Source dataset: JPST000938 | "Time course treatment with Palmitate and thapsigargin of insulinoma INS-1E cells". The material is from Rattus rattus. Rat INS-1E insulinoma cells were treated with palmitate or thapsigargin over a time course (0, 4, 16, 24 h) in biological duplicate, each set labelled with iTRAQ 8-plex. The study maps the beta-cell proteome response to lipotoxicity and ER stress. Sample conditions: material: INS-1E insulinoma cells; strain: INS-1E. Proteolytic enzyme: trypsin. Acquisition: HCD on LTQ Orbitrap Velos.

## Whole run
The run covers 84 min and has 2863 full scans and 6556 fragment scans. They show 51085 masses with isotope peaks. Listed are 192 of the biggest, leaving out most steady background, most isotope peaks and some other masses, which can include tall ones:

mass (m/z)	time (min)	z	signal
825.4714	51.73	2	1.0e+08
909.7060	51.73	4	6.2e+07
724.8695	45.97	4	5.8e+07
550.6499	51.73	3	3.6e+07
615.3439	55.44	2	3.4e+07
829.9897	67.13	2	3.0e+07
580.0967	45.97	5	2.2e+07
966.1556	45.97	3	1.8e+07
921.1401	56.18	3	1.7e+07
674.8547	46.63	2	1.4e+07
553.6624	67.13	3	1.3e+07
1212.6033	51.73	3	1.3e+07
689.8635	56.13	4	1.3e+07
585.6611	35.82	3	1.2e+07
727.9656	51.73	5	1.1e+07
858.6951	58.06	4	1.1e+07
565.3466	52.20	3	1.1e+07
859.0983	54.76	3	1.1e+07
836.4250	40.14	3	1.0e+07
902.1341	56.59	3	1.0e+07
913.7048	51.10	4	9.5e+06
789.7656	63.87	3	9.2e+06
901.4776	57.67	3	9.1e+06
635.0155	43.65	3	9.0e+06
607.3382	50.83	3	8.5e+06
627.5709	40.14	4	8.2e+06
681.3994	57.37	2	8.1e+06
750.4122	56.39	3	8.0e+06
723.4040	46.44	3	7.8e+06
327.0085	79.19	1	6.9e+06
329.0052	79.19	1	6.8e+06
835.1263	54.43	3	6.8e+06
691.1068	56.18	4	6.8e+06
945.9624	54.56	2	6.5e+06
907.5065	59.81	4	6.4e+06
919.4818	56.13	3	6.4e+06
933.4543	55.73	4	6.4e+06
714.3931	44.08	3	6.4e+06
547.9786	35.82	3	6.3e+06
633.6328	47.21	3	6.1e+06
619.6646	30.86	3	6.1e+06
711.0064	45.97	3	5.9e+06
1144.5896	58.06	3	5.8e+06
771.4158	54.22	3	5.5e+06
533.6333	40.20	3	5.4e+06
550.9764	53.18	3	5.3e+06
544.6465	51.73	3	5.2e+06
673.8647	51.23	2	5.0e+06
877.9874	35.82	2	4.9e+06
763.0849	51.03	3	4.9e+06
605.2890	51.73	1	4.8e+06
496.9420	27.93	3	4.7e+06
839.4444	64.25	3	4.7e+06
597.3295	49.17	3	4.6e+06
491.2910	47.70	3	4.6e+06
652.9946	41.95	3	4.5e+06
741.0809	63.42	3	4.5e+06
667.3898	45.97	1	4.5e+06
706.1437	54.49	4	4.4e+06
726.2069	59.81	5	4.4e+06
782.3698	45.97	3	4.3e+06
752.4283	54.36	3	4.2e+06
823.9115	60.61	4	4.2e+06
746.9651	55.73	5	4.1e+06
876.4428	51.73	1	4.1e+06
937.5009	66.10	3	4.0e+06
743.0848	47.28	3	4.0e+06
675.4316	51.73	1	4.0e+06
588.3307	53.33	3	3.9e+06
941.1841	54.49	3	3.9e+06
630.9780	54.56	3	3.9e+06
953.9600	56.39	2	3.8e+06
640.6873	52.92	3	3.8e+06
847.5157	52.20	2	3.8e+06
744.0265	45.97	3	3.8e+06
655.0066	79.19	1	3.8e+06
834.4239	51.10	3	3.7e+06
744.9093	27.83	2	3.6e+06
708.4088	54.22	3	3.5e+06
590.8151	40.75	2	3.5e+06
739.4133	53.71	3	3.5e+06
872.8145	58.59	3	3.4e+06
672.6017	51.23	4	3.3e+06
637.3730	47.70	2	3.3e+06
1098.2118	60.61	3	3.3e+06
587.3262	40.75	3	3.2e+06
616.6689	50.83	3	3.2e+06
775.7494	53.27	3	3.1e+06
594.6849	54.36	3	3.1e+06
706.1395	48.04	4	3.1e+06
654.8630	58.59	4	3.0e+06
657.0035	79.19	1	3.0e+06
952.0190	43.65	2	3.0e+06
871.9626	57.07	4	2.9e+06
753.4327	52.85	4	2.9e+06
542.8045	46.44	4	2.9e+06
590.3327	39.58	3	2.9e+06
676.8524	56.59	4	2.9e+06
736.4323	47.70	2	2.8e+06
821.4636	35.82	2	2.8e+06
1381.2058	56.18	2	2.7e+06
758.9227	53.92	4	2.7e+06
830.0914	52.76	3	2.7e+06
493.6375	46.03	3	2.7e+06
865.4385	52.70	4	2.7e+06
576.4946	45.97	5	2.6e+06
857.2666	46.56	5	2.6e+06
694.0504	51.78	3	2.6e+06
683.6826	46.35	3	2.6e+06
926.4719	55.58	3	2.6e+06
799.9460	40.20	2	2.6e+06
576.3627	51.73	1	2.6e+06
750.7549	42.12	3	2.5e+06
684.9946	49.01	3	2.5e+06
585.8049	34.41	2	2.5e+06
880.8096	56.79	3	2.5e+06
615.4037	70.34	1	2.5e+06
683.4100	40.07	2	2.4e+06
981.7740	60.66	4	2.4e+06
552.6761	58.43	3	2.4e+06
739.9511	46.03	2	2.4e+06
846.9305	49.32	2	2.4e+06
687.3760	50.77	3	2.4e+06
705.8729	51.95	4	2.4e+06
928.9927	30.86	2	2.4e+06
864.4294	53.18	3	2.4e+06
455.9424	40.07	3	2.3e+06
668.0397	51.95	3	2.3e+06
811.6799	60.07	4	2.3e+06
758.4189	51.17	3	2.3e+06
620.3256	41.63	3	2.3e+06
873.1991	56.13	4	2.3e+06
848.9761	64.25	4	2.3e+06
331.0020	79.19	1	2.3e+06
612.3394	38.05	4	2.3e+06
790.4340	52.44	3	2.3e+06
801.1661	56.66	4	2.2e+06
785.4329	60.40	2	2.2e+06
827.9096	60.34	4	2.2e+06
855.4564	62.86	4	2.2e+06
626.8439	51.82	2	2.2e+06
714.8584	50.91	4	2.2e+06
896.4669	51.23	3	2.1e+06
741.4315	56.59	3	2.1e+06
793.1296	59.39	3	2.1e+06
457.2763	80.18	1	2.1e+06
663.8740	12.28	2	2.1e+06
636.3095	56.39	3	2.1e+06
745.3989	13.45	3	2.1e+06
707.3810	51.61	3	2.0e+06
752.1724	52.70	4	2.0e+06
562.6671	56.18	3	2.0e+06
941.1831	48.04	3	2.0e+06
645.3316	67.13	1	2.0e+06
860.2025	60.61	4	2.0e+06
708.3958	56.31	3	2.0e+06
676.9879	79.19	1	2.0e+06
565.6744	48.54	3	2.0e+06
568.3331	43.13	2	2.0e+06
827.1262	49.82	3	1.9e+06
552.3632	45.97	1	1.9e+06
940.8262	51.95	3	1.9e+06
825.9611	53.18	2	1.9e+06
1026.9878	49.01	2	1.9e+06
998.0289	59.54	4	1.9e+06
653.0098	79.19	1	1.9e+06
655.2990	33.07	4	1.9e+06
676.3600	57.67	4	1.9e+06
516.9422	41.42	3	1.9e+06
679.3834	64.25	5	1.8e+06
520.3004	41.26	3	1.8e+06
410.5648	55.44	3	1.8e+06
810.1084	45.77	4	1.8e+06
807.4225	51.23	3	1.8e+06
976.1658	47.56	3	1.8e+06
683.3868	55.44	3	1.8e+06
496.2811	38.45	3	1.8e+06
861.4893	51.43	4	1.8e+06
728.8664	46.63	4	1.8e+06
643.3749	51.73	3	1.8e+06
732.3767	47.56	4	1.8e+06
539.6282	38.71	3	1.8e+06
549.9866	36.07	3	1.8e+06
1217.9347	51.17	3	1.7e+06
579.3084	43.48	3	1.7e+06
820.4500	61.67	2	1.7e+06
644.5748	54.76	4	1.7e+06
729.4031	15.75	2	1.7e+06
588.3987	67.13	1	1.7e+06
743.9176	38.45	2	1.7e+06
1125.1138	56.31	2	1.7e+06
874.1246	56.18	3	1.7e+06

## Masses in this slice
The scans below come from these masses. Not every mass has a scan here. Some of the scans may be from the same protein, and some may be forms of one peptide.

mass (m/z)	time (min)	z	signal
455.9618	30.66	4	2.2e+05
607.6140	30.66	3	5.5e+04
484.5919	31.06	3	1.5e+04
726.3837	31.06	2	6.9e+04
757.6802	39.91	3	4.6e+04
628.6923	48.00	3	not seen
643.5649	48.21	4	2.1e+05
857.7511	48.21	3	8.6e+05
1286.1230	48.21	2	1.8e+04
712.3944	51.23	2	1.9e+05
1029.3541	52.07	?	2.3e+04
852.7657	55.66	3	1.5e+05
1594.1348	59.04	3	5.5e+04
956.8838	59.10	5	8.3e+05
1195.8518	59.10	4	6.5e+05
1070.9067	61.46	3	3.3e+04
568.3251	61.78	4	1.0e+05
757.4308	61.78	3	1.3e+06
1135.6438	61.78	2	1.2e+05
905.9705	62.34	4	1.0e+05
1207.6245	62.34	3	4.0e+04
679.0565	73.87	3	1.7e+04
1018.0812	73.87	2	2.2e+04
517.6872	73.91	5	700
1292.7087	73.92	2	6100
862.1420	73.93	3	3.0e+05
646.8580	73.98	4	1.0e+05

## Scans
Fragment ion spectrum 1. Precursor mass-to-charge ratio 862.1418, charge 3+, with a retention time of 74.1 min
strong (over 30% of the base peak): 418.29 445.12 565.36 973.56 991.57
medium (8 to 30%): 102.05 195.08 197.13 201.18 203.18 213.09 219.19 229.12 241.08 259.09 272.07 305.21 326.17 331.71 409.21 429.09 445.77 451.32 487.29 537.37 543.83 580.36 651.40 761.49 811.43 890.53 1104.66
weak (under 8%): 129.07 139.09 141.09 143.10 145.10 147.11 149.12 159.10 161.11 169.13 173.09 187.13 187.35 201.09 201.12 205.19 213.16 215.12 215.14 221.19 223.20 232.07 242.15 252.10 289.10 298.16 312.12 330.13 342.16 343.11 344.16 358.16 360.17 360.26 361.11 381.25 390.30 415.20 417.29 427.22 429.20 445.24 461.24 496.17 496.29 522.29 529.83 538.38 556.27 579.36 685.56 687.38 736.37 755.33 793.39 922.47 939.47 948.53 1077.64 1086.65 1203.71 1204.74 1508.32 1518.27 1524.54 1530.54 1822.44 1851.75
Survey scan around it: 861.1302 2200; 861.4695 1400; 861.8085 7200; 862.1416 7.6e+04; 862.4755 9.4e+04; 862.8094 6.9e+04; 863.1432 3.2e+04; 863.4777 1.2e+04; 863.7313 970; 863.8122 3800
Annotation: y1 at 451.32 | y2 at 580.36 | y3 at 651.40 | y4 at 811.43 | y5 at 939.47 | b1 at 418.29 | b2 at 565.36 | b4 at 761.49 | b5 at 890.53 | b6 at 991.57 | b7 at 1104.66 | b8 at 1203.71 | y5-NH3 at 922.47 | y5-H2O^2 at 461.24 | b6-H2O at 973.56 | b7-H2O at 1086.65 | a1 at 390.30 | a2 at 537.37 | internal PV-CO at 169.13 | internal EA-CO at 173.09 | internal PV at 197.13 | internal EA at 201.09 | internal VE-CO at 201.12 | internal LV at 213.16 | internal TL at 215.14 | internal VE at 229.12 | internal C[Carbamidomethyl]A at 232.07 | internal EE-H2O at 241.08 | internal IQ at 242.15 | internal EE at 259.09 | internal QC[Carbamidomethyl] at 289.10 | internal EEA-H2O at 312.12 | internal PVE at 326.17 | internal EEA at 330.13 | internal C[Carbamidomethyl]AE-H2O at 343.11 | internal VEE at 358.16 | internal C[Carbamidomethyl]AE at 361.11 | internal PVET at 427.22 | internal VEEA at 429.20 | imm. E at 102.05 | cleaved tag at 305.21
Best candidate: [iTRAQ8plex]-IFPVETLVEEAIQC[Carbamidomethyl]AEK[iTRAQ8plex] - very high
Protein: Enoyl-CoA hydratase, mitochondrial (Echs1, P14604, Rattus norvegicus)

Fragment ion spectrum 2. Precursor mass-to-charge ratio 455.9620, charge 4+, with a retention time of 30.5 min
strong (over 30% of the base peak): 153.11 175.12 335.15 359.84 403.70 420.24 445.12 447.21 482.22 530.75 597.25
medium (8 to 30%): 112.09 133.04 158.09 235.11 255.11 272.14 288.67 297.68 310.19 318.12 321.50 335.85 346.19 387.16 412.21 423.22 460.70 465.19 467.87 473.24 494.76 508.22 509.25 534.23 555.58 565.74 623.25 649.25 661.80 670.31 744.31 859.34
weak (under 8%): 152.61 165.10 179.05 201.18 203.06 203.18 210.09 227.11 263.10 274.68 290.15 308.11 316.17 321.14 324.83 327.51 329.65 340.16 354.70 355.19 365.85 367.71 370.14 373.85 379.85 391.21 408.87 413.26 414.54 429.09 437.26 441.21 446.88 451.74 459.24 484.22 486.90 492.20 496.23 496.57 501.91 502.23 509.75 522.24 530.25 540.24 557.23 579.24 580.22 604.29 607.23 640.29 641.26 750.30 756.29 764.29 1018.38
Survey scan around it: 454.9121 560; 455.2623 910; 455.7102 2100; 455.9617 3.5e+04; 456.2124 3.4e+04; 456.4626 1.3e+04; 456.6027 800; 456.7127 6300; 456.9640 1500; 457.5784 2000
Annotation: y1 at 175.12 | y2 at 335.15 | y3 at 482.22 | y4 at 597.25 | y5 at 744.31 | y6 at 859.34 | y7^2 at 508.22 | y8^2 at 565.74 | y9^2 at 623.25 | y10^3 at 467.87 | b1 at 420.24 | b2^2 at 288.67 | b3^2 at 346.19 | b4^2 at 403.70 | b5^3 at 321.50 | b6^3 at 359.84 | b7^3 at 408.87 | b8^2 at 670.31 | b8^3 at 447.21 | b9^3 at 496.23 | y1-NH3 at 158.09 | y2-NH3 at 318.12 | y3-NH3 at 465.19 | y4-H2O at 579.24 | y4-NH3 at 580.22 | y8-NH3^2 at 557.23 | b5-NH3^2 at 473.24 | b6-NH3^2 at 530.75 | b7-NH3^2 at 604.29 | b8-NH3^2 at 661.80 | internal DF-CO at 235.11 | internal DF at 263.10 | internal RD at 272.14 | internal FC[Carbamidomethyl] at 308.11 | internal RDD at 387.16 | internal DRDF at 534.23 | imm. R-NH3 at 112.09 | imm. C(cam) at 133.04 | b9^3 iso1 at 496.57
Best candidate: [iTRAQ8plex]-DRDDRDFDFC[Carbamidomethyl]R - very high
Protein: SR-related and CTD-associated factor 8 (Scaf8, Q63623, Rattus norvegicus)

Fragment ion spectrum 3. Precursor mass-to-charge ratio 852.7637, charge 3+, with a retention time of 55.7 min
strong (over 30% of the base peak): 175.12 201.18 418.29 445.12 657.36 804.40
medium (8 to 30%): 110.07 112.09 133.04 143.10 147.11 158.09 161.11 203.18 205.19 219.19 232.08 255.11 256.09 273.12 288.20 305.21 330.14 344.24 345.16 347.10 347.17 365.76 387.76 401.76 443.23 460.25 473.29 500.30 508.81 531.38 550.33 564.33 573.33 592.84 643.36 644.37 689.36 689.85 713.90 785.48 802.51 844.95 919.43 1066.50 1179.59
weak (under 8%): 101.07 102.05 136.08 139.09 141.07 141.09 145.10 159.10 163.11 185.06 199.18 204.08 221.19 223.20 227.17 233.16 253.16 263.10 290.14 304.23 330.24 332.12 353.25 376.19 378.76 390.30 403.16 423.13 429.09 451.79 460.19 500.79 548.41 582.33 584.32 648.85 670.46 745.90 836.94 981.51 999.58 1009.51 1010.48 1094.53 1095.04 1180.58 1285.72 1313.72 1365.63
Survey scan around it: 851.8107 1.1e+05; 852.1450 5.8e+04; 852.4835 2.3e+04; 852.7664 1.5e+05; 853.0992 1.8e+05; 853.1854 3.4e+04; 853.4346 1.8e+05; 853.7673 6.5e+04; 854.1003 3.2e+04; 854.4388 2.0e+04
Annotation: y1 at 175.12 | y2 at 290.14 | y3 at 347.17 | y4 at 460.25 | y5 at 573.33 | y6 at 644.37 | y7 at 804.40 | y8 at 919.43 | y9 at 1066.50 | y10 at 1179.59 | y12 at 1365.63 | b1 at 418.29 | b2 at 531.38 | b3^2 at 344.24 | b4 at 802.51 | b4^2 at 401.76 | b9^2 at 689.36 | b10^2 at 745.90 | y1-NH3 at 158.09 | y2-NH3 at 273.12 | y3-NH3 at 330.14 | y4-NH3 at 443.23 | b3-NH3 at 670.46 | b4-NH3 at 785.48 | b6-CH4SO at 999.58 | b9-CH4SO at 1313.72 | a1 at 390.30 | internal LL-CO at 199.18 | internal C[Carbamidomethyl]A-CO at 204.08 | internal LL at 227.17 | internal C[Carbamidomethyl]A at 232.08 | internal FD at 263.10 | internal C[Carbamidomethyl]AL at 345.16 | internal DC[Carbamidomethyl]A at 347.10 | internal LFD at 376.19 | internal FDC[Carbamidomethyl] at 423.13 | internal DC[Carbamidomethyl]AL at 460.19 | imm. Q at 101.07 | imm. E at 102.05 | imm. R-NH3 at 112.09 | imm. C(cam) at 133.04 | cleaved tag at 305.21 | b9^2 iso1 at 689.85 | y10 iso1 at 1180.58
Best candidate: [iTRAQ8plex]-LLRDM[Oxidation]NQGELFDC[Carbamidomethyl]ALLGDR - very high
Protein: Deubiquitinating protein VCPIP1 (Vcpip1, Q8CF97, Rattus norvegicus)

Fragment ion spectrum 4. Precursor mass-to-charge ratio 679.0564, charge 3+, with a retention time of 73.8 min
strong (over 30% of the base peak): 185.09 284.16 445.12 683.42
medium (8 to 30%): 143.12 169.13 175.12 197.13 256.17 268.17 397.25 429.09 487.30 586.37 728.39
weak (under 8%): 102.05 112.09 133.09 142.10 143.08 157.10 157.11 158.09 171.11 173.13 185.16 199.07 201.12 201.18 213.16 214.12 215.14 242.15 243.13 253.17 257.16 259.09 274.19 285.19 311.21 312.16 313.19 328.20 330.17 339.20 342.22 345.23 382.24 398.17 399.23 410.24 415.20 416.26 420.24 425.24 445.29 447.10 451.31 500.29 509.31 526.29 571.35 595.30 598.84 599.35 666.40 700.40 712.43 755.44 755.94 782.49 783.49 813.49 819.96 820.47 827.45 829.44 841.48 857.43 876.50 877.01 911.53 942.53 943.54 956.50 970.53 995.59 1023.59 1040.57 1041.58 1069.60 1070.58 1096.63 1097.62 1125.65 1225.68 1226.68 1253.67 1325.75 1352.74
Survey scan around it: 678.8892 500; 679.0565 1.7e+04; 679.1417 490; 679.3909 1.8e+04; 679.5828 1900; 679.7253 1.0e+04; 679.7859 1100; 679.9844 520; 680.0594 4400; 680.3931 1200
Annotation: y1 at 175.12 | y2 at 274.19 | y3 at 345.23 | y4 at 416.26 | y5 at 487.30 | y6 at 586.37 | y7 at 683.42 | y7^2 at 342.22 | y8 at 782.49 | y9 at 911.53 | y10 at 1040.57 | y11^2 at 598.84 | y14^2 at 755.44 | y15^2 at 819.96 | y16^2 at 876.50 | b2 at 185.09 | b3 at 284.16 | b4 at 397.25 | b5 at 526.29 | b9 at 995.59 | b11 at 1253.67 | b12 at 1352.74 | y1-H2O at 157.11 | y1-NH3 at 158.09 | y2-NH3 at 257.16 | y3-NH3 at 328.20 | y4-NH3 at 399.23 | y7-NH3 at 666.40 | a2 at 157.10 | a3 at 256.17 | a11 at 1225.68 | internal AAA at 214.12 | internal VAA at 242.15 | internal PVA at 268.17 | internal LES-H2O at 312.16 | internal VAAA at 313.19 | internal LES at 330.17 | internal PVAA at 339.20 | internal PVAAA at 410.24 | internal REE at 415.20 | internal EVPV at 425.24 | internal PVAAAV at 509.31 | imm. E at 102.05 | imm. R-NH3 at 112.09 | y14^2 iso1 at 755.94 | y8 iso1 at 783.49 | y10 iso1 at 1041.58 | a11 iso1 at 1226.68
Best candidate: [Acetyl]-AAVLESLLREEVPVAAAVR - very high
Protein: Codanin 1 (Cdan1, D4A1U4, Rattus norvegicus)

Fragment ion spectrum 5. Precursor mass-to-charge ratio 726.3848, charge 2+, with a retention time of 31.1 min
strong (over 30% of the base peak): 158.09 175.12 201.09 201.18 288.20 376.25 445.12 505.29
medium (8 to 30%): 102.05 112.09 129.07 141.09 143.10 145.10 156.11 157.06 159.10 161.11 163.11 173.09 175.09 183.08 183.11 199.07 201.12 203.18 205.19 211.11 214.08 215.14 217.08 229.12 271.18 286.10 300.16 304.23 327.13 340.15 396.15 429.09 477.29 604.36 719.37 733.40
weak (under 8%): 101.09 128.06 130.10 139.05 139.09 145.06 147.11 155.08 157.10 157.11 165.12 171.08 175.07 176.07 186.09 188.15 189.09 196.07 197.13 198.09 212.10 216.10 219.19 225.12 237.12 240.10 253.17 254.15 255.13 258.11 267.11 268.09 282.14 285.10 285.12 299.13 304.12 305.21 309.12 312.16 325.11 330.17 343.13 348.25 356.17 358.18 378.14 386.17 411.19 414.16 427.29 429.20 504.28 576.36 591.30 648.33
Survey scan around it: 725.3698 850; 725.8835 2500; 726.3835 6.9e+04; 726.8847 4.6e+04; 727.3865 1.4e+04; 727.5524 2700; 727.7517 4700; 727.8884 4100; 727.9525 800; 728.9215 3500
Annotation: y1 at 175.12 | y2 at 288.20 | y4 at 504.28 | y5 at 591.30 | y6 at 648.33 | y7 at 719.37 | b1 at 376.25 | b2 at 505.29 | b3 at 604.36 | b4 at 733.40 | y1-H2O at 157.11 | y1-NH3 at 158.09 | y2-NH3 at 271.18 | a1 at 348.25 | a2 at 477.29 | a3 at 576.36 | internal AGS-H2O at 198.09 | internal AGS at 216.10 | internal EAG-H2O at 240.10 | internal EAG at 258.11 | internal VEA-H2O at 282.14 | internal SSE-H2O at 286.10 | internal VEA at 300.16 | internal SSE at 304.12 | internal SEL-H2O at 312.16 | internal SEL at 330.17 | internal EVEA at 429.20 | imm. E at 102.05 | imm. R-NH3 at 112.09 | cleaved tag at 305.21
Best candidate: [iTRAQ8plex]-AEVEAGSSELR - very high
Protein: Gasdermin domain containing 1 (Predicted), isoform CRA_a (Gsdmd, A6HS22, Rattus norvegicus)

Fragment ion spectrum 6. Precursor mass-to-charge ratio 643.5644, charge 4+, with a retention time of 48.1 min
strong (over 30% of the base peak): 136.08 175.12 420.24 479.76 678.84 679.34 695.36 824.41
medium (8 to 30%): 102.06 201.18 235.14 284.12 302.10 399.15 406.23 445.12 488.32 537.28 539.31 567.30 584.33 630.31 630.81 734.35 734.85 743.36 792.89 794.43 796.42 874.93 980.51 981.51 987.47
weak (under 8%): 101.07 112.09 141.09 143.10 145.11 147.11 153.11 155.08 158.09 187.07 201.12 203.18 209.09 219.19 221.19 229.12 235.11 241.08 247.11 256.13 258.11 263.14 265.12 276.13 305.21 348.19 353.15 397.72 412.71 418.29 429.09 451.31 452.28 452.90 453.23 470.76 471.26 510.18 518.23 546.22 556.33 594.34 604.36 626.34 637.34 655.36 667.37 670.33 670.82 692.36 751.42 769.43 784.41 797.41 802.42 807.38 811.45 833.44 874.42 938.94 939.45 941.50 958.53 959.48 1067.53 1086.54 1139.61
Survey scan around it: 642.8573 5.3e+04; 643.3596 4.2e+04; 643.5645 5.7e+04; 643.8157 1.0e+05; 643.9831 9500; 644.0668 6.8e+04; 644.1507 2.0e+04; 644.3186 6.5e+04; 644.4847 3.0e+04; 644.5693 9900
Annotation: y1 at 175.12 | y4 at 556.33 | y7 at 811.45 | y7^2 at 406.23 | y8 at 958.53 | y8^2 at 479.76 | y9^2 at 537.28 | y11^2 at 630.31 | y12^2 at 678.84 | y12^3 at 452.90 | y13^2 at 743.36 | y14^2 at 792.89 | y15^2 at 874.42 | y16^2 at 938.94 | b1 at 420.24 | b2 at 567.30 | b3 at 695.36 | b4 at 824.41 | b5 at 987.47 | b6 at 1086.54 | y1-NH3 at 158.09 | y5-NH3 at 626.34 | y7-NH3 at 794.43 | y7-NH3^2 at 397.72 | y8-NH3 at 941.50 | y8-H2O^2 at 470.76 | y8-NH3^2 at 471.26 | y12-NH3^2 at 670.33 | y13-H2O^2 at 734.35 | b4-NH3 at 807.38 | a2 at 539.31 | a3 at 667.37 | a4 at 796.42 | a5 at 959.48 | internal PG at 155.08 | internal GE at 187.07 | internal VE-CO at 201.12 | internal VE at 229.12 | internal YV-CO at 235.14 | internal PAS at 256.13 | internal QE at 258.11 | internal YV at 263.14 | internal FQ at 276.13 | internal EPG at 284.12 | internal GED at 302.10 | internal PGED at 399.15 | internal PGEDF at 546.22 | internal PASPQR at 637.34 | imm. Q at 101.07 | imm. E at 102.06 | imm. R-NH3 at 112.09 | imm. Y at 136.08 | cleaved tag at 305.21 | y11^2 iso1 at 630.81 | y12-NH3^2 iso1 at 670.82 | y12^2 iso1 at 679.34 | y13-H2O^2 iso1 at 734.85 | a4 iso1 at 797.41 | y15^2 iso1 at 874.93 | y16^2 iso1 at 939.45
Best candidate: [iTRAQ8plex]-DFQEYVEPGEDFPASPQRR - very high
Protein: Cytoplasmic dynein 1 light intermediate chain 1 (Dync1li1, Q9QXU8, Rattus norvegicus)

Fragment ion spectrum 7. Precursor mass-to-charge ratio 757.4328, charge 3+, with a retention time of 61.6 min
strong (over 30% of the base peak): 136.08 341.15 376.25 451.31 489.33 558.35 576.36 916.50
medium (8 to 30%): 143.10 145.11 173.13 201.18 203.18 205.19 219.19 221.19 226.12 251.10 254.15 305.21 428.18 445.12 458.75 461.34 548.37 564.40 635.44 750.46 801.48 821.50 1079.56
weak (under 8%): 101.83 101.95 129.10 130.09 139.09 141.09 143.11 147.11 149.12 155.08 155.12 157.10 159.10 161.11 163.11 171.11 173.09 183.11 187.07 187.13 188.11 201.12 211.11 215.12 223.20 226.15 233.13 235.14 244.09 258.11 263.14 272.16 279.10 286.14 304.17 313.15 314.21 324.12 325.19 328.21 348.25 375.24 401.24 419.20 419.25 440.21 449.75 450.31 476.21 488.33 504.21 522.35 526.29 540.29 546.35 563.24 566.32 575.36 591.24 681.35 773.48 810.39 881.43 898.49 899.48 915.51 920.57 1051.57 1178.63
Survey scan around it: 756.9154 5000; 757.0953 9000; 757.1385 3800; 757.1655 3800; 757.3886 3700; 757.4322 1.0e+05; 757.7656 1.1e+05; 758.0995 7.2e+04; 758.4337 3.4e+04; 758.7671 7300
Annotation: y1 at 451.31 | y2 at 564.40 | y3 at 635.44 | y4 at 750.46 | y5 at 821.50 | y6 at 920.57 | b1 at 376.25 | b2 at 489.33 | b3 at 576.36 | b5 at 801.48 | b6 at 916.50 | b7 at 1079.56 | b8 at 1178.63 | b3-H2O at 558.35 | b6-H2O at 898.49 | b6-NH3 at 899.48 | a1 at 348.25 | a2 at 461.34 | a3 at 548.37 | a5 at 773.48 | a7 at 1051.57 | internal AT-H2O at 155.08 | internal VA at 171.11 | internal AT at 173.09 | internal LS-CO at 173.13 | internal LS-H2O at 183.11 | internal AD at 187.07 | internal LS at 201.12 | internal PQ at 226.12 | internal YV-CO at 235.14 | internal QD at 244.09 | internal DY-CO at 251.10 | internal VAT-H2O at 254.15 | internal ADA at 258.11 | internal YV at 263.14 | internal VAT at 272.16 | internal DY at 279.10 | internal VAD at 286.14 | internal SPQ at 313.15 | internal PQD at 341.15 | internal SPQD at 428.18 | internal PQDY at 504.21 | imm. Y at 136.08 | cleaved tag at 305.21
Best candidate: [iTRAQ8plex]-ALSPQDYVATVADALK[iTRAQ8plex] - very high
Protein: Solute carrier family 12 member 9 (Slc12a9, Q66HR0, Rattus norvegicus)

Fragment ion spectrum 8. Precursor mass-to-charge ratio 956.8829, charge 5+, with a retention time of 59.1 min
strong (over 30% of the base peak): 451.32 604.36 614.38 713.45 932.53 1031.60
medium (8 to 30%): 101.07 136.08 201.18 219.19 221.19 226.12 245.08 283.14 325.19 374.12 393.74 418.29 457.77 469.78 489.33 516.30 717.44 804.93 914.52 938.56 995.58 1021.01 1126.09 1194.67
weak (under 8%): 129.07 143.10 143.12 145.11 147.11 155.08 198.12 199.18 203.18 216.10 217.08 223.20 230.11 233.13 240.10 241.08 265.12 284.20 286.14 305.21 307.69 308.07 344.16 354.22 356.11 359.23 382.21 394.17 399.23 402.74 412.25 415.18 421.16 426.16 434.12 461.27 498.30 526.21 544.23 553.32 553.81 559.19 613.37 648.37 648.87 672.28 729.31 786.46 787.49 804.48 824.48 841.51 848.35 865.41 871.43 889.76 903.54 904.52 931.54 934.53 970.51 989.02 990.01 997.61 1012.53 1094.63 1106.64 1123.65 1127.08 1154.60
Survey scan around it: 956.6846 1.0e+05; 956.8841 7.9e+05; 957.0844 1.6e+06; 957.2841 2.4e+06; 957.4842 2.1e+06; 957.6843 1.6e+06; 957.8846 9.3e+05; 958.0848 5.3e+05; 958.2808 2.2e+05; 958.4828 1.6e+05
Annotation: y1 at 451.32 | y2 at 614.38 | y2^2 at 307.69 | y3 at 713.45 | y4 at 841.51 | y5 at 938.56 | y5^2 at 469.78 | y6 at 995.58 | y6^2 at 498.30 | y7 at 1123.65 | b1 at 418.29 | b2 at 489.33 | b3 at 604.36 | b4 at 717.44 | b5 at 804.48 | b6 at 932.53 | b7 at 1031.60 | b8 at 1194.67 | b15^2 at 1021.01 | b17^2 at 1126.09 | b18^2 at 1154.60 | y4-NH3 at 824.48 | y5-NH3^2 at 461.27 | y7-NH3^2 at 553.81 | b5-H2O at 786.46 | b6-H2O at 914.52 | internal GP at 155.08 | internal PQ-CO at 198.12 | internal SQ at 216.10 | internal DE-CO at 217.08 | internal PQ at 226.12 | internal TQ at 230.11 | internal DE at 245.08 | internal YT at 265.12 | internal QGP at 283.14 | internal LIG at 284.20 | internal GID at 286.14 | internal C[Carbamidomethyl]M[Oxidation] at 308.07 | internal PQV at 325.19 | internal TQN at 344.16 | internal DEE-H2O at 356.11 | internal DEE at 374.12 | internal GPQV at 382.21 | internal IGID at 399.23 | internal GIDE at 415.18 | internal C[Carbamidomethyl]M[Oxidation]I at 421.16 | imm. Q at 101.07 | imm. Y at 136.08 | cleaved tag at 305.21
Best candidate: [iTRAQ8plex]-IADISQVYTQNAEM[Oxidation]RPLGC[Carbamidomethyl]C[Carbamidomethyl]M[Oxidation]ILIGIDEEQGPQVYK[iTRAQ8plex] - very high
Protein: Proteasome subunit alpha type-6 (Psma6, P60901, Rattus norvegicus)

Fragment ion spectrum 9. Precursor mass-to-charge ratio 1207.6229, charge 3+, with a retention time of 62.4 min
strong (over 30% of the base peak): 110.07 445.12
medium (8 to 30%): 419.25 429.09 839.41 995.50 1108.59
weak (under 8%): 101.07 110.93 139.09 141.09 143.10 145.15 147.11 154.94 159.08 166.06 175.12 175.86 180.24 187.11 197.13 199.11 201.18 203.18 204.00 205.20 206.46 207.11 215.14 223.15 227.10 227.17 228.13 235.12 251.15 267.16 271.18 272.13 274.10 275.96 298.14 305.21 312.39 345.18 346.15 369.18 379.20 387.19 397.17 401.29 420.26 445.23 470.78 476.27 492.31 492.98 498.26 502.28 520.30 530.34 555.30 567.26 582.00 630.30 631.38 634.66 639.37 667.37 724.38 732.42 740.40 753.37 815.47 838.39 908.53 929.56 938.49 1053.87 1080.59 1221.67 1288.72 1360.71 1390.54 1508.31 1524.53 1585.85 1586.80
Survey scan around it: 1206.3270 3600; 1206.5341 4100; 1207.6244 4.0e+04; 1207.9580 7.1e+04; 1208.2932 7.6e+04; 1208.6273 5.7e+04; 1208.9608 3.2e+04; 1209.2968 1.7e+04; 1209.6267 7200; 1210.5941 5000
Annotation: y1 at 175.12 | y3 at 401.29 | y4 at 530.34 | y5 at 631.38 | y6 at 732.42 | b1 at 419.25 | b2 at 520.30 | b3 at 667.37 | b4 at 724.38 | b5 at 839.41 | b6 at 938.49 | b7 at 995.50 | b8 at 1108.59 | b9 at 1221.67 | y2-NH3 at 271.18 | y7-CH4SO at 815.47 | b2-H2O at 502.28 | a2 at 492.31 | a3 at 639.37 | a8 at 1080.59 | internal GDV at 272.13 | internal TGD at 274.10 | internal PEA at 298.14 | internal LTGD at 387.19 | internal TTEI at 445.23 | imm. Q at 101.07 | imm. H at 110.07 | cleaved tag at 305.21
Best candidate: [iTRAQ8plex]-NTFGDVGLLTGDVQLHPEASC[Carbamidomethyl]LIM[Oxidation]TTEILR - high
Protein: SKI2 subunit of superkiller complex (Skic2, A0ABK0KVJ4, Rattus norvegicus)

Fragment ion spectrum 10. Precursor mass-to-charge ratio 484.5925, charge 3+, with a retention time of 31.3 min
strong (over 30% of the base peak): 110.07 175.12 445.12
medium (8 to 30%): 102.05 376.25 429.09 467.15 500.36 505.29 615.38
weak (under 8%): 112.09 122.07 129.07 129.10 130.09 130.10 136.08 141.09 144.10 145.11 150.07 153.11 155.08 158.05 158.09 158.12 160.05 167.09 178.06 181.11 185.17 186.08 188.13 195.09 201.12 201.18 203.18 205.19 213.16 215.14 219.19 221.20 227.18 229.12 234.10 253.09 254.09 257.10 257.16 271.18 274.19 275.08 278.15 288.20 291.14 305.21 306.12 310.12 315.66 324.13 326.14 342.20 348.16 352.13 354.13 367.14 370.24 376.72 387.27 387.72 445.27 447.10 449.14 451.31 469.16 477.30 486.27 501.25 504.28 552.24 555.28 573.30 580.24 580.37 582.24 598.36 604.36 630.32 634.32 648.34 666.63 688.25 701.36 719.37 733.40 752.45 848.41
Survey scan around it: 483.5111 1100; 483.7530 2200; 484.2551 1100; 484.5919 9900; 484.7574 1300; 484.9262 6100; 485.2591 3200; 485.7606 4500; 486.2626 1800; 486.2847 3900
The same neutral mass as scan 5, at another charge and at about the same time. Recurring here: that scan's b2, b3, b4, y1, y2, y4, y6 and y7.
Annotation: y1 at 175.12 | y2 at 288.20 | y4 at 504.28 | y6 at 648.34 | y7 at 719.37 | y8 at 848.41 | b1 at 376.25 | b2 at 505.29 | b3 at 604.36 | b4 at 733.40 | y1-NH3 at 158.09 | y2-NH3 at 271.18 | y4-H2O at 486.27 | y5-H2O at 573.30 | y6-H2O at 630.32 | y6-H2O^2 at 315.66 | y7-H2O at 701.36 | a2 at 477.30 | imm. E at 102.05 | imm. R-NH3 at 112.09 | cleaved tag at 305.21
Best candidate: [iTRAQ8plex]-AEVEAGSSELR - very high
Protein: Gasdermin domain containing 1 (Predicted), isoform CRA_a (Gsdmd, A6HS22, Rattus norvegicus)

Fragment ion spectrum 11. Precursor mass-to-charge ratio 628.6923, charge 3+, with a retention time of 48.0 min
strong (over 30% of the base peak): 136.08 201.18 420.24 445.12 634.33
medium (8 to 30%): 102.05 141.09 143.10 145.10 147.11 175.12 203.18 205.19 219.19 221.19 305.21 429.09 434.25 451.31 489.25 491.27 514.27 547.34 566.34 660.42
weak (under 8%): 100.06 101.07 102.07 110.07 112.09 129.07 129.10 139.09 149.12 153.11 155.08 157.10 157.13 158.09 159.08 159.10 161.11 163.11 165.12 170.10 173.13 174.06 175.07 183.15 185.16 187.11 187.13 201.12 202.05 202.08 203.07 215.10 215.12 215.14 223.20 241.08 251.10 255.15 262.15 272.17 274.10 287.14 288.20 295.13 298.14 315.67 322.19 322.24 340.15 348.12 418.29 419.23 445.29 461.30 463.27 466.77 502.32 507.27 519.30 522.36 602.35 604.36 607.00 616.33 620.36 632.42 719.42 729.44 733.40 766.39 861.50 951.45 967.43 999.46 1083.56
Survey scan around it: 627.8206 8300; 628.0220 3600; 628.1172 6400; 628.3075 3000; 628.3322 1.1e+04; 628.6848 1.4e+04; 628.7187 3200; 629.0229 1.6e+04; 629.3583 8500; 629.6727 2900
Annotation: nothing assigned
Best candidate: unknown

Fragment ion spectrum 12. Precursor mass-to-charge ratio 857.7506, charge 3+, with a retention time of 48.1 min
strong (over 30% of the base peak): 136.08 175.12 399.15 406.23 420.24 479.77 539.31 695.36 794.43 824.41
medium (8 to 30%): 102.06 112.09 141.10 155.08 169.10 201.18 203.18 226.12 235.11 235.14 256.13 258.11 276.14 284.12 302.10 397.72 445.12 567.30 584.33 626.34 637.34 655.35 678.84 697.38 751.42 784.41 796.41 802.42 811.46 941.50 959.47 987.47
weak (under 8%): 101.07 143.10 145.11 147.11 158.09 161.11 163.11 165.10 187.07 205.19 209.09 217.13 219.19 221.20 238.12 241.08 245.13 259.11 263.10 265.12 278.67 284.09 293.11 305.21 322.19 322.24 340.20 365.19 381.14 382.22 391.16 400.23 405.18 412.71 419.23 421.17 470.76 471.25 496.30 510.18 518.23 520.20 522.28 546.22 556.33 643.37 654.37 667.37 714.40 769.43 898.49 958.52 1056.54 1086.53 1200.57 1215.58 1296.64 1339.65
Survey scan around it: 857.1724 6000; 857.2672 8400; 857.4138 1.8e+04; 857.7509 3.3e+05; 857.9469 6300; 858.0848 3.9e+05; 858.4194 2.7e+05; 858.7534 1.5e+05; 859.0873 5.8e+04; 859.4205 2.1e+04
Same neutral mass as scan 6, in a different charge state and at about the same time. Shared peaks include scan 6's b6, y1, y4, y7, y7^2, y8, y8^2 and y12^2.
Annotation: y1 at 175.12 | y4 at 556.33 | y4^2 at 278.67 | y5 at 643.37 | y5^2 at 322.19 | y6 at 714.40 | y7 at 811.46 | y7^2 at 406.23 | y8 at 958.52 | y8^2 at 479.77 | y12^2 at 678.84 | b1 at 420.24 | b2 at 567.30 | b3 at 695.36 | b4 at 824.41 | b5 at 987.47 | b6 at 1086.53 | b7 at 1215.58 | y1-NH3 at 158.09 | y5-NH3 at 626.34 | y6-NH3 at 697.38 | y7-NH3 at 794.43 | y7-NH3^2 at 397.72 | y8-NH3 at 941.50 | y8-H2O^2 at 470.76 | y8-NH3^2 at 471.25 | y9-NH3 at 1056.54 | y12-NH3 at 1339.65 | a2 at 539.31 | a3 at 667.37 | a4 at 796.41 | a5 at 959.47 | internal PA-CO at 141.10 | internal PG at 155.08 | internal PA at 169.10 | internal GE at 187.07 | internal FP-CO at 217.13 | internal PQ at 226.12 | internal DF-CO at 235.11 | internal PAS-H2O at 238.12 | internal FP at 245.13 | internal PAS at 256.13 | internal QE at 258.11 | internal DF at 263.10 | internal EY-CO at 265.12 | internal FQ at 276.14 | internal GED-H2O at 284.09 | internal EPG at 284.12 | internal EY at 293.11 | internal GED at 302.10 | internal PQR at 382.22 | internal PGED at 399.15 | internal FQE at 405.18 | internal QEY at 421.17 | internal PGEDF at 546.22 | internal PASPQR at 637.34 | imm. Q at 101.07 | imm. E at 102.06 | imm. R-NH3 at 112.09 | imm. Y at 136.08 | cleaved tag at 305.21 | internal QE iso1 at 259.11
Best candidate: [iTRAQ8plex]-DFQEYVEPGEDFPASPQRR - very high
Protein: Cytoplasmic dynein 1 light intermediate chain 1 (Dync1li1, Q9QXU8, Rattus norvegicus)

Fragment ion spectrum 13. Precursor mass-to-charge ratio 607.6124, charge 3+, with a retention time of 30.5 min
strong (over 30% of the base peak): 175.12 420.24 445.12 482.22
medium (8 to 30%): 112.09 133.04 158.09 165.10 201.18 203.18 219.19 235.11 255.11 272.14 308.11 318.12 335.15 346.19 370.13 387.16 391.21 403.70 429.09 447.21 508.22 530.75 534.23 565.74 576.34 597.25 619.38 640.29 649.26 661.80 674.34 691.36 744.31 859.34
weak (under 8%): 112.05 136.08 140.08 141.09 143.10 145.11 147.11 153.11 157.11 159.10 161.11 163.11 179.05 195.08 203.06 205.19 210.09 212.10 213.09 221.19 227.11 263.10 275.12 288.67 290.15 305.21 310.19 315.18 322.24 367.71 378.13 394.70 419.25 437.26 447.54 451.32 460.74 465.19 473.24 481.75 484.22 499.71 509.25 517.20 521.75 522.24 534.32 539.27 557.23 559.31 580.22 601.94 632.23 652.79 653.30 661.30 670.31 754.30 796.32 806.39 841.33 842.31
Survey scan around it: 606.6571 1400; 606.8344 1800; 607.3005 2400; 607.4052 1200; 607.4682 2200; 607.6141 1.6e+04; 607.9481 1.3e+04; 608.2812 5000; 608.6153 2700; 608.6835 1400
The same neutral mass as scan 2, in a different charge state and at about the same time. Shared peaks include scan 2's y1, y2, y3, y4, y5, y6, y7^2 and y8^2.
Annotation: y1 at 175.12 | y2 at 335.15 | y3 at 482.22 | y4 at 597.25 | y5 at 744.31 | y6 at 859.34 | y7^2 at 508.22 | y8^2 at 565.74 | b1 at 420.24 | b2 at 576.34 | b2^2 at 288.67 | b3 at 691.36 | b3^2 at 346.19 | b4 at 806.39 | b4^2 at 403.70 | b5^2 at 481.75 | b6^2 at 539.27 | b8^2 at 670.31 | y1-H2O at 157.11 | y1-NH3 at 158.09 | y2-NH3 at 318.12 | y3-NH3 at 465.19 | y4-NH3 at 580.22 | y6-H2O at 841.33 | y6-NH3 at 842.31 | y7-NH3^2 at 499.71 | y8-NH3^2 at 557.23 | b2-NH3 at 559.31 | b3-NH3 at 674.34 | b4-H2O^2 at 394.70 | b5-NH3^2 at 473.24 | b6-NH3^2 at 530.75 | b8-H2O^2 at 661.30 | b8-NH3^2 at 661.80 | precursor-NH3^3 at 601.94 | internal DF-CO at 235.11 | internal DF at 263.10 | internal RD at 272.14 | internal FC[Carbamidomethyl] at 308.11 | internal DFD at 378.13 | internal RDD at 387.16 | internal DRDF at 534.23 | imm. R-NH3 at 112.09 | imm. C(cam) at 133.04 | cleaved tag at 305.21
Best candidate: [iTRAQ8plex]-DRDDRDFDFC[Carbamidomethyl]R - very high
Protein: SR-related and CTD-associated factor 8 (Scaf8, Q63623, Rattus norvegicus)

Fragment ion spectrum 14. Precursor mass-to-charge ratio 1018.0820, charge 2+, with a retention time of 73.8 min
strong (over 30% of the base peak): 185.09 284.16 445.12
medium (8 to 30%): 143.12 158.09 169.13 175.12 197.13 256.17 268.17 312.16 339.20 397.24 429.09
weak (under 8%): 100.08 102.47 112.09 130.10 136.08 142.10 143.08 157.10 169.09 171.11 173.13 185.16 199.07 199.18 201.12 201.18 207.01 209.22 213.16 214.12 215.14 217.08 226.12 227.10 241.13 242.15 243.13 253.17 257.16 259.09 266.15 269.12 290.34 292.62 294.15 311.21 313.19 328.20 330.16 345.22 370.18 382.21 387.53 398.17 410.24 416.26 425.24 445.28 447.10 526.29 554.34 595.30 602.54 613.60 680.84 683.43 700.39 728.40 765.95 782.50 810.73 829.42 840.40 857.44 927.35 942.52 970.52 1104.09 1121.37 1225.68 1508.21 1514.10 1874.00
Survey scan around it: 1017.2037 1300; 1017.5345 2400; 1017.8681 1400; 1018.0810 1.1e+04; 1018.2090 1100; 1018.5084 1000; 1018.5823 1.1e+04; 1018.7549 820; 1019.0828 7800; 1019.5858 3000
The same neutral mass as scan 4, in a different charge state and at about the same time. The peaks in common include that scan's b3, b4, b5, y1, y3, y4, y7 and y8.
Annotation: y1 at 175.12 | y3 at 345.22 | y4 at 416.26 | y7 at 683.43 | y8 at 782.50 | b2 at 185.09 | b3 at 284.16 | b4 at 397.24 | b5 at 526.29 | y1-NH3 at 158.09 | y2-NH3 at 257.16 | y3-NH3 at 328.20 | b3-H2O at 266.15 | b6-H2O at 595.30 | a2 at 157.10 | a3 at 256.17 | internal AAA at 214.12 | internal VAA at 242.15 | internal PVA at 268.17 | internal LES-H2O at 312.16 | internal VAAA at 313.19 | internal LES at 330.16 | internal PVAA at 339.20 | internal PVAAA at 410.24 | internal EVPV at 425.24 | imm. R-NH3 at 112.09
Best candidate: [Acetyl]-AAVLESLLREEVPVAAAVR - very high
Protein: Codanin 1 (Cdan1, D4A1U4, Rattus norvegicus)

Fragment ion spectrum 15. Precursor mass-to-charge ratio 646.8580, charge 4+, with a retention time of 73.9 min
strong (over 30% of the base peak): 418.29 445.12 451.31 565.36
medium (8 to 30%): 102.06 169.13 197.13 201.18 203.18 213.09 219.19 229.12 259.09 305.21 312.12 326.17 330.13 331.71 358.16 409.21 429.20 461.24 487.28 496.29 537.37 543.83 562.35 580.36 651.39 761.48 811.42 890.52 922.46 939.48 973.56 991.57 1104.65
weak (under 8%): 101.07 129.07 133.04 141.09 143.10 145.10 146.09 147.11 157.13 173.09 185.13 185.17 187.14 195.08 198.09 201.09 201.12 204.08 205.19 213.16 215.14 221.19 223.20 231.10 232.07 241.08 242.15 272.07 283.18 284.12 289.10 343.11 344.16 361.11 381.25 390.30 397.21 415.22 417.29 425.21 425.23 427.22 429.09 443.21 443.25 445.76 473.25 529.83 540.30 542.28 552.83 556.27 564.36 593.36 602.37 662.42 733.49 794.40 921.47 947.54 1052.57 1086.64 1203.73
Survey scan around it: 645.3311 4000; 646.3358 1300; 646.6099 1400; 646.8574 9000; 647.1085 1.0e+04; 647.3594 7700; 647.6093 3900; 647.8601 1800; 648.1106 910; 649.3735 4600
The same neutral mass as scan 1, in a different charge state and at about the same time. Shared peaks include scan 1's b6, b7, b8, y1, y2, y3, y4 and y5.
Annotation: y1 at 451.31 | y2 at 580.36 | y3 at 651.39 | y4 at 811.42 | y5 at 939.48 | y6 at 1052.57 | b1 at 418.29 | b2 at 565.36 | b3 at 662.42 | b4 at 761.48 | b5 at 890.52 | b6 at 991.57 | b7 at 1104.65 | b8 at 1203.73 | y2-H2O at 562.35 | y4-NH3 at 794.40 | y4-H2O^2 at 397.21 | y5-H2O at 921.47 | y5-NH3 at 922.46 | y5-H2O^2 at 461.24 | b6-H2O at 973.56 | b7-H2O at 1086.64 | a1 at 390.30 | a2 at 537.37 | a4 at 733.49 | internal AI-CO at 157.13 | internal PV-CO at 169.13 | internal EA-CO at 173.09 | internal AI at 185.13 | internal LV-CO at 185.17 | internal TL-CO at 187.14 | internal PV at 197.13 | internal EA at 201.09 | internal VE-CO at 201.12 | internal C[Carbamidomethyl]A-CO at 204.08 | internal ET-H2O at 213.09 | internal LV at 213.16 | internal TL at 215.14 | internal VE at 229.12 | internal ET at 231.10 | internal C[Carbamidomethyl]A at 232.07 | internal EE-H2O at 241.08 | internal IQ at 242.15 | internal EE at 259.09 | internal QC[Carbamidomethyl] at 289.10 | internal EEA-H2O at 312.12 | internal PVE at 326.17 | internal EEA at 330.13 | internal C[Carbamidomethyl]AE-H2O at 343.11 | internal VEE at 358.16 | internal C[Carbamidomethyl]AE at 361.11 | internal PVET at 427.22 | internal VEEA at 429.20 | internal EEAI at 443.21 | internal VETL at 443.25 | internal PVETL at 540.30 | imm. Q at 101.07 | imm. E at 102.06 | imm. C(cam) at 133.04 | cleaved tag at 305.21
Best candidate: [iTRAQ8plex]-IFPVETLVEEAIQC[Carbamidomethyl]AEK[iTRAQ8plex] - very high
Protein: Enoyl-CoA hydratase, mitochondrial (Echs1, P14604, Rattus norvegicus)

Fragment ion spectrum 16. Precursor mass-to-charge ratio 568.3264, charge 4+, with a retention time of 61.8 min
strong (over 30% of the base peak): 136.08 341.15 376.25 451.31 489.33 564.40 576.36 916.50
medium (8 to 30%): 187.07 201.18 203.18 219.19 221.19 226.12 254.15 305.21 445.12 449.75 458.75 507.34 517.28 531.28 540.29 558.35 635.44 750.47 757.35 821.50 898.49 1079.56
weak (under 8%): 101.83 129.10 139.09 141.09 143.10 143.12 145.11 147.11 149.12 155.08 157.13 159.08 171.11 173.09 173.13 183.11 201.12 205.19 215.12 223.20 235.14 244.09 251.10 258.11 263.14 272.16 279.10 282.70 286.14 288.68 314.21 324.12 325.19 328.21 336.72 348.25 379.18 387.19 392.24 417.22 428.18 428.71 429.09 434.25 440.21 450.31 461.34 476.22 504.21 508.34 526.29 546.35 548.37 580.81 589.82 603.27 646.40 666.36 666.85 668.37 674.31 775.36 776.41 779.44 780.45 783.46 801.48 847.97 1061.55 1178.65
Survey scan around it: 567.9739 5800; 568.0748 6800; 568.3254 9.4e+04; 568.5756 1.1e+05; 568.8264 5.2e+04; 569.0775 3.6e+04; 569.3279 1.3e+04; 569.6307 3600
Same neutral mass as scan 7, in a different charge state and at about the same time. Recurring here: that scan's b5, b6, b7, y1, y2, y3, y4 and y5.
Annotation: y1 at 451.31 | y2 at 564.40 | y2^2 at 282.70 | y3 at 635.44 | y4 at 750.47 | y5 at 821.50 | y13^2 at 847.97 | b1 at 376.25 | b2 at 489.33 | b3 at 576.36 | b5 at 801.48 | b6 at 916.50 | b7 at 1079.56 | b3-H2O at 558.35 | b5-H2O at 783.46 | b6-H2O at 898.49 | b7-H2O at 1061.55 | a1 at 348.25 | a2 at 461.34 | a3 at 548.37 | internal VA-CO at 143.12 | internal AT-H2O at 155.08 | internal AD-CO at 159.08 | internal VA at 171.11 | internal AT at 173.09 | internal LS-CO at 173.13 | internal LS-H2O at 183.11 | internal AD at 187.07 | internal LS at 201.12 | internal PQ at 226.12 | internal YV-CO at 235.14 | internal QD at 244.09 | internal DY-CO at 251.10 | internal VAT-H2O at 254.15 | internal ADA at 258.11 | internal YV at 263.14 | internal VAT at 272.16 | internal DY at 279.10 | internal VAD at 286.14 | internal PQD at 341.15 | internal TVAD at 387.19 | internal SPQD at 428.18 | internal PQDY at 504.21 | internal PQDYV at 603.27 | internal PQDYVA at 674.31 | imm. Y at 136.08 | cleaved tag at 305.21
Best candidate: [iTRAQ8plex]-ALSPQDYVATVADALK[iTRAQ8plex] - very high
Protein: Solute carrier family 12 member 9 (Slc12a9, Q66HR0, Rattus norvegicus)

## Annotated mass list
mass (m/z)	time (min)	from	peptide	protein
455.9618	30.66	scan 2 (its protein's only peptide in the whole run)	[iTRAQ8plex]-DRDDRDFDFC[Carbamidomethyl]R	Scaf8 (rests on one peptide)
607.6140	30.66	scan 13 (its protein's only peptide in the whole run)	[iTRAQ8plex]-DRDDRDFDFC[Carbamidomethyl]R	Scaf8 (rests on one peptide)
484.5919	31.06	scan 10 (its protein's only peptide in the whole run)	[iTRAQ8plex]-AEVEAGSSELR	Gsdmd (rests on one peptide)
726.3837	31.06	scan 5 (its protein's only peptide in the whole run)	[iTRAQ8plex]-AEVEAGSSELR	Gsdmd (rests on one peptide)
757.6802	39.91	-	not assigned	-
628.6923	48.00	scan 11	not assigned	-
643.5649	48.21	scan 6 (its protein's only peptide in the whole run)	[iTRAQ8plex]-DFQEYVEPGEDFPASPQRR	Dync1li1 (rests on one peptide)
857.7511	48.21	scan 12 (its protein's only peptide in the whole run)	[iTRAQ8plex]-DFQEYVEPGEDFPASPQRR	Dync1li1 (rests on one peptide)
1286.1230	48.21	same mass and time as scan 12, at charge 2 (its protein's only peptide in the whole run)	[iTRAQ8plex]-DFQEYVEPGEDFPASPQRR	Dync1li1 (rests on one peptide)
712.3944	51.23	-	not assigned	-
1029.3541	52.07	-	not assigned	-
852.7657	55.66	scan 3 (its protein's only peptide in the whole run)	[iTRAQ8plex]-LLRDM[Oxidation]NQGELFDC[Carbamidomethyl]ALLGDR	Vcpip1 (rests on one peptide)
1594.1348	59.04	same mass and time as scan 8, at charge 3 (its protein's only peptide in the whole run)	[iTRAQ8plex]-IADISQVYTQNAEM[Oxidation]RPLGC[Carbamidomethyl]C[Carbamidomethyl]M[Oxidation]ILIGIDEEQGPQVYK[iTRAQ8plex]	Psma6 (rests on one peptide)
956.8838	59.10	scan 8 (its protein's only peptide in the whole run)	[iTRAQ8plex]-IADISQVYTQNAEM[Oxidation]RPLGC[Carbamidomethyl]C[Carbamidomethyl]M[Oxidation]ILIGIDEEQGPQVYK[iTRAQ8plex]	Psma6 (rests on one peptide)
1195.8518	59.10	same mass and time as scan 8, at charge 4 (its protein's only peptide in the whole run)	[iTRAQ8plex]-IADISQVYTQNAEM[Oxidation]RPLGC[Carbamidomethyl]C[Carbamidomethyl]M[Oxidation]ILIGIDEEQGPQVYK[iTRAQ8plex]	Psma6 (rests on one peptide)
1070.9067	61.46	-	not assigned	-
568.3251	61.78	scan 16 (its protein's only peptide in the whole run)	[iTRAQ8plex]-ALSPQDYVATVADALK[iTRAQ8plex]	Slc12a9 (rests on one peptide)
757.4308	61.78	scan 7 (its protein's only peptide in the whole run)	[iTRAQ8plex]-ALSPQDYVATVADALK[iTRAQ8plex]	Slc12a9 (rests on one peptide)
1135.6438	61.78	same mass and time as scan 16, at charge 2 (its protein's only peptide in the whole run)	[iTRAQ8plex]-ALSPQDYVATVADALK[iTRAQ8plex]	Slc12a9 (rests on one peptide)
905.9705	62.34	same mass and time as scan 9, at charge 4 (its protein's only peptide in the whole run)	[iTRAQ8plex]-NTFGDVGLLTGDVQLHPEASC[Carbamidomethyl]LIM[Oxidation]TTEILR	Skic2 (rests on one peptide)
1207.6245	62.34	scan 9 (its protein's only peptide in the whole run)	[iTRAQ8plex]-NTFGDVGLLTGDVQLHPEASC[Carbamidomethyl]LIM[Oxidation]TTEILR	Skic2 (rests on one peptide)
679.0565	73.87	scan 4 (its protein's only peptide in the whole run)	[Acetyl]-AAVLESLLREEVPVAAAVR	Cdan1 (rests on one peptide)
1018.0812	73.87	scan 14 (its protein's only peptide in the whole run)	[Acetyl]-AAVLESLLREEVPVAAAVR	Cdan1 (rests on one peptide)
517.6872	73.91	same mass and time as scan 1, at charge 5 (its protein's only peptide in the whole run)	[iTRAQ8plex]-IFPVETLVEEAIQC[Carbamidomethyl]AEK[iTRAQ8plex]	Echs1 (rests on one peptide)
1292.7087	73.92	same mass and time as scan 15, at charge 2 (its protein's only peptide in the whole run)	[iTRAQ8plex]-IFPVETLVEEAIQC[Carbamidomethyl]AEK[iTRAQ8plex]	Echs1 (rests on one peptide)
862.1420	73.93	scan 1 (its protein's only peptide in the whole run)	[iTRAQ8plex]-IFPVETLVEEAIQC[Carbamidomethyl]AEK[iTRAQ8plex]	Echs1 (rests on one peptide)
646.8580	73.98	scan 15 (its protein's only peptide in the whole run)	[iTRAQ8plex]-IFPVETLVEEAIQC[Carbamidomethyl]AEK[iTRAQ8plex]	Echs1 (rests on one peptide)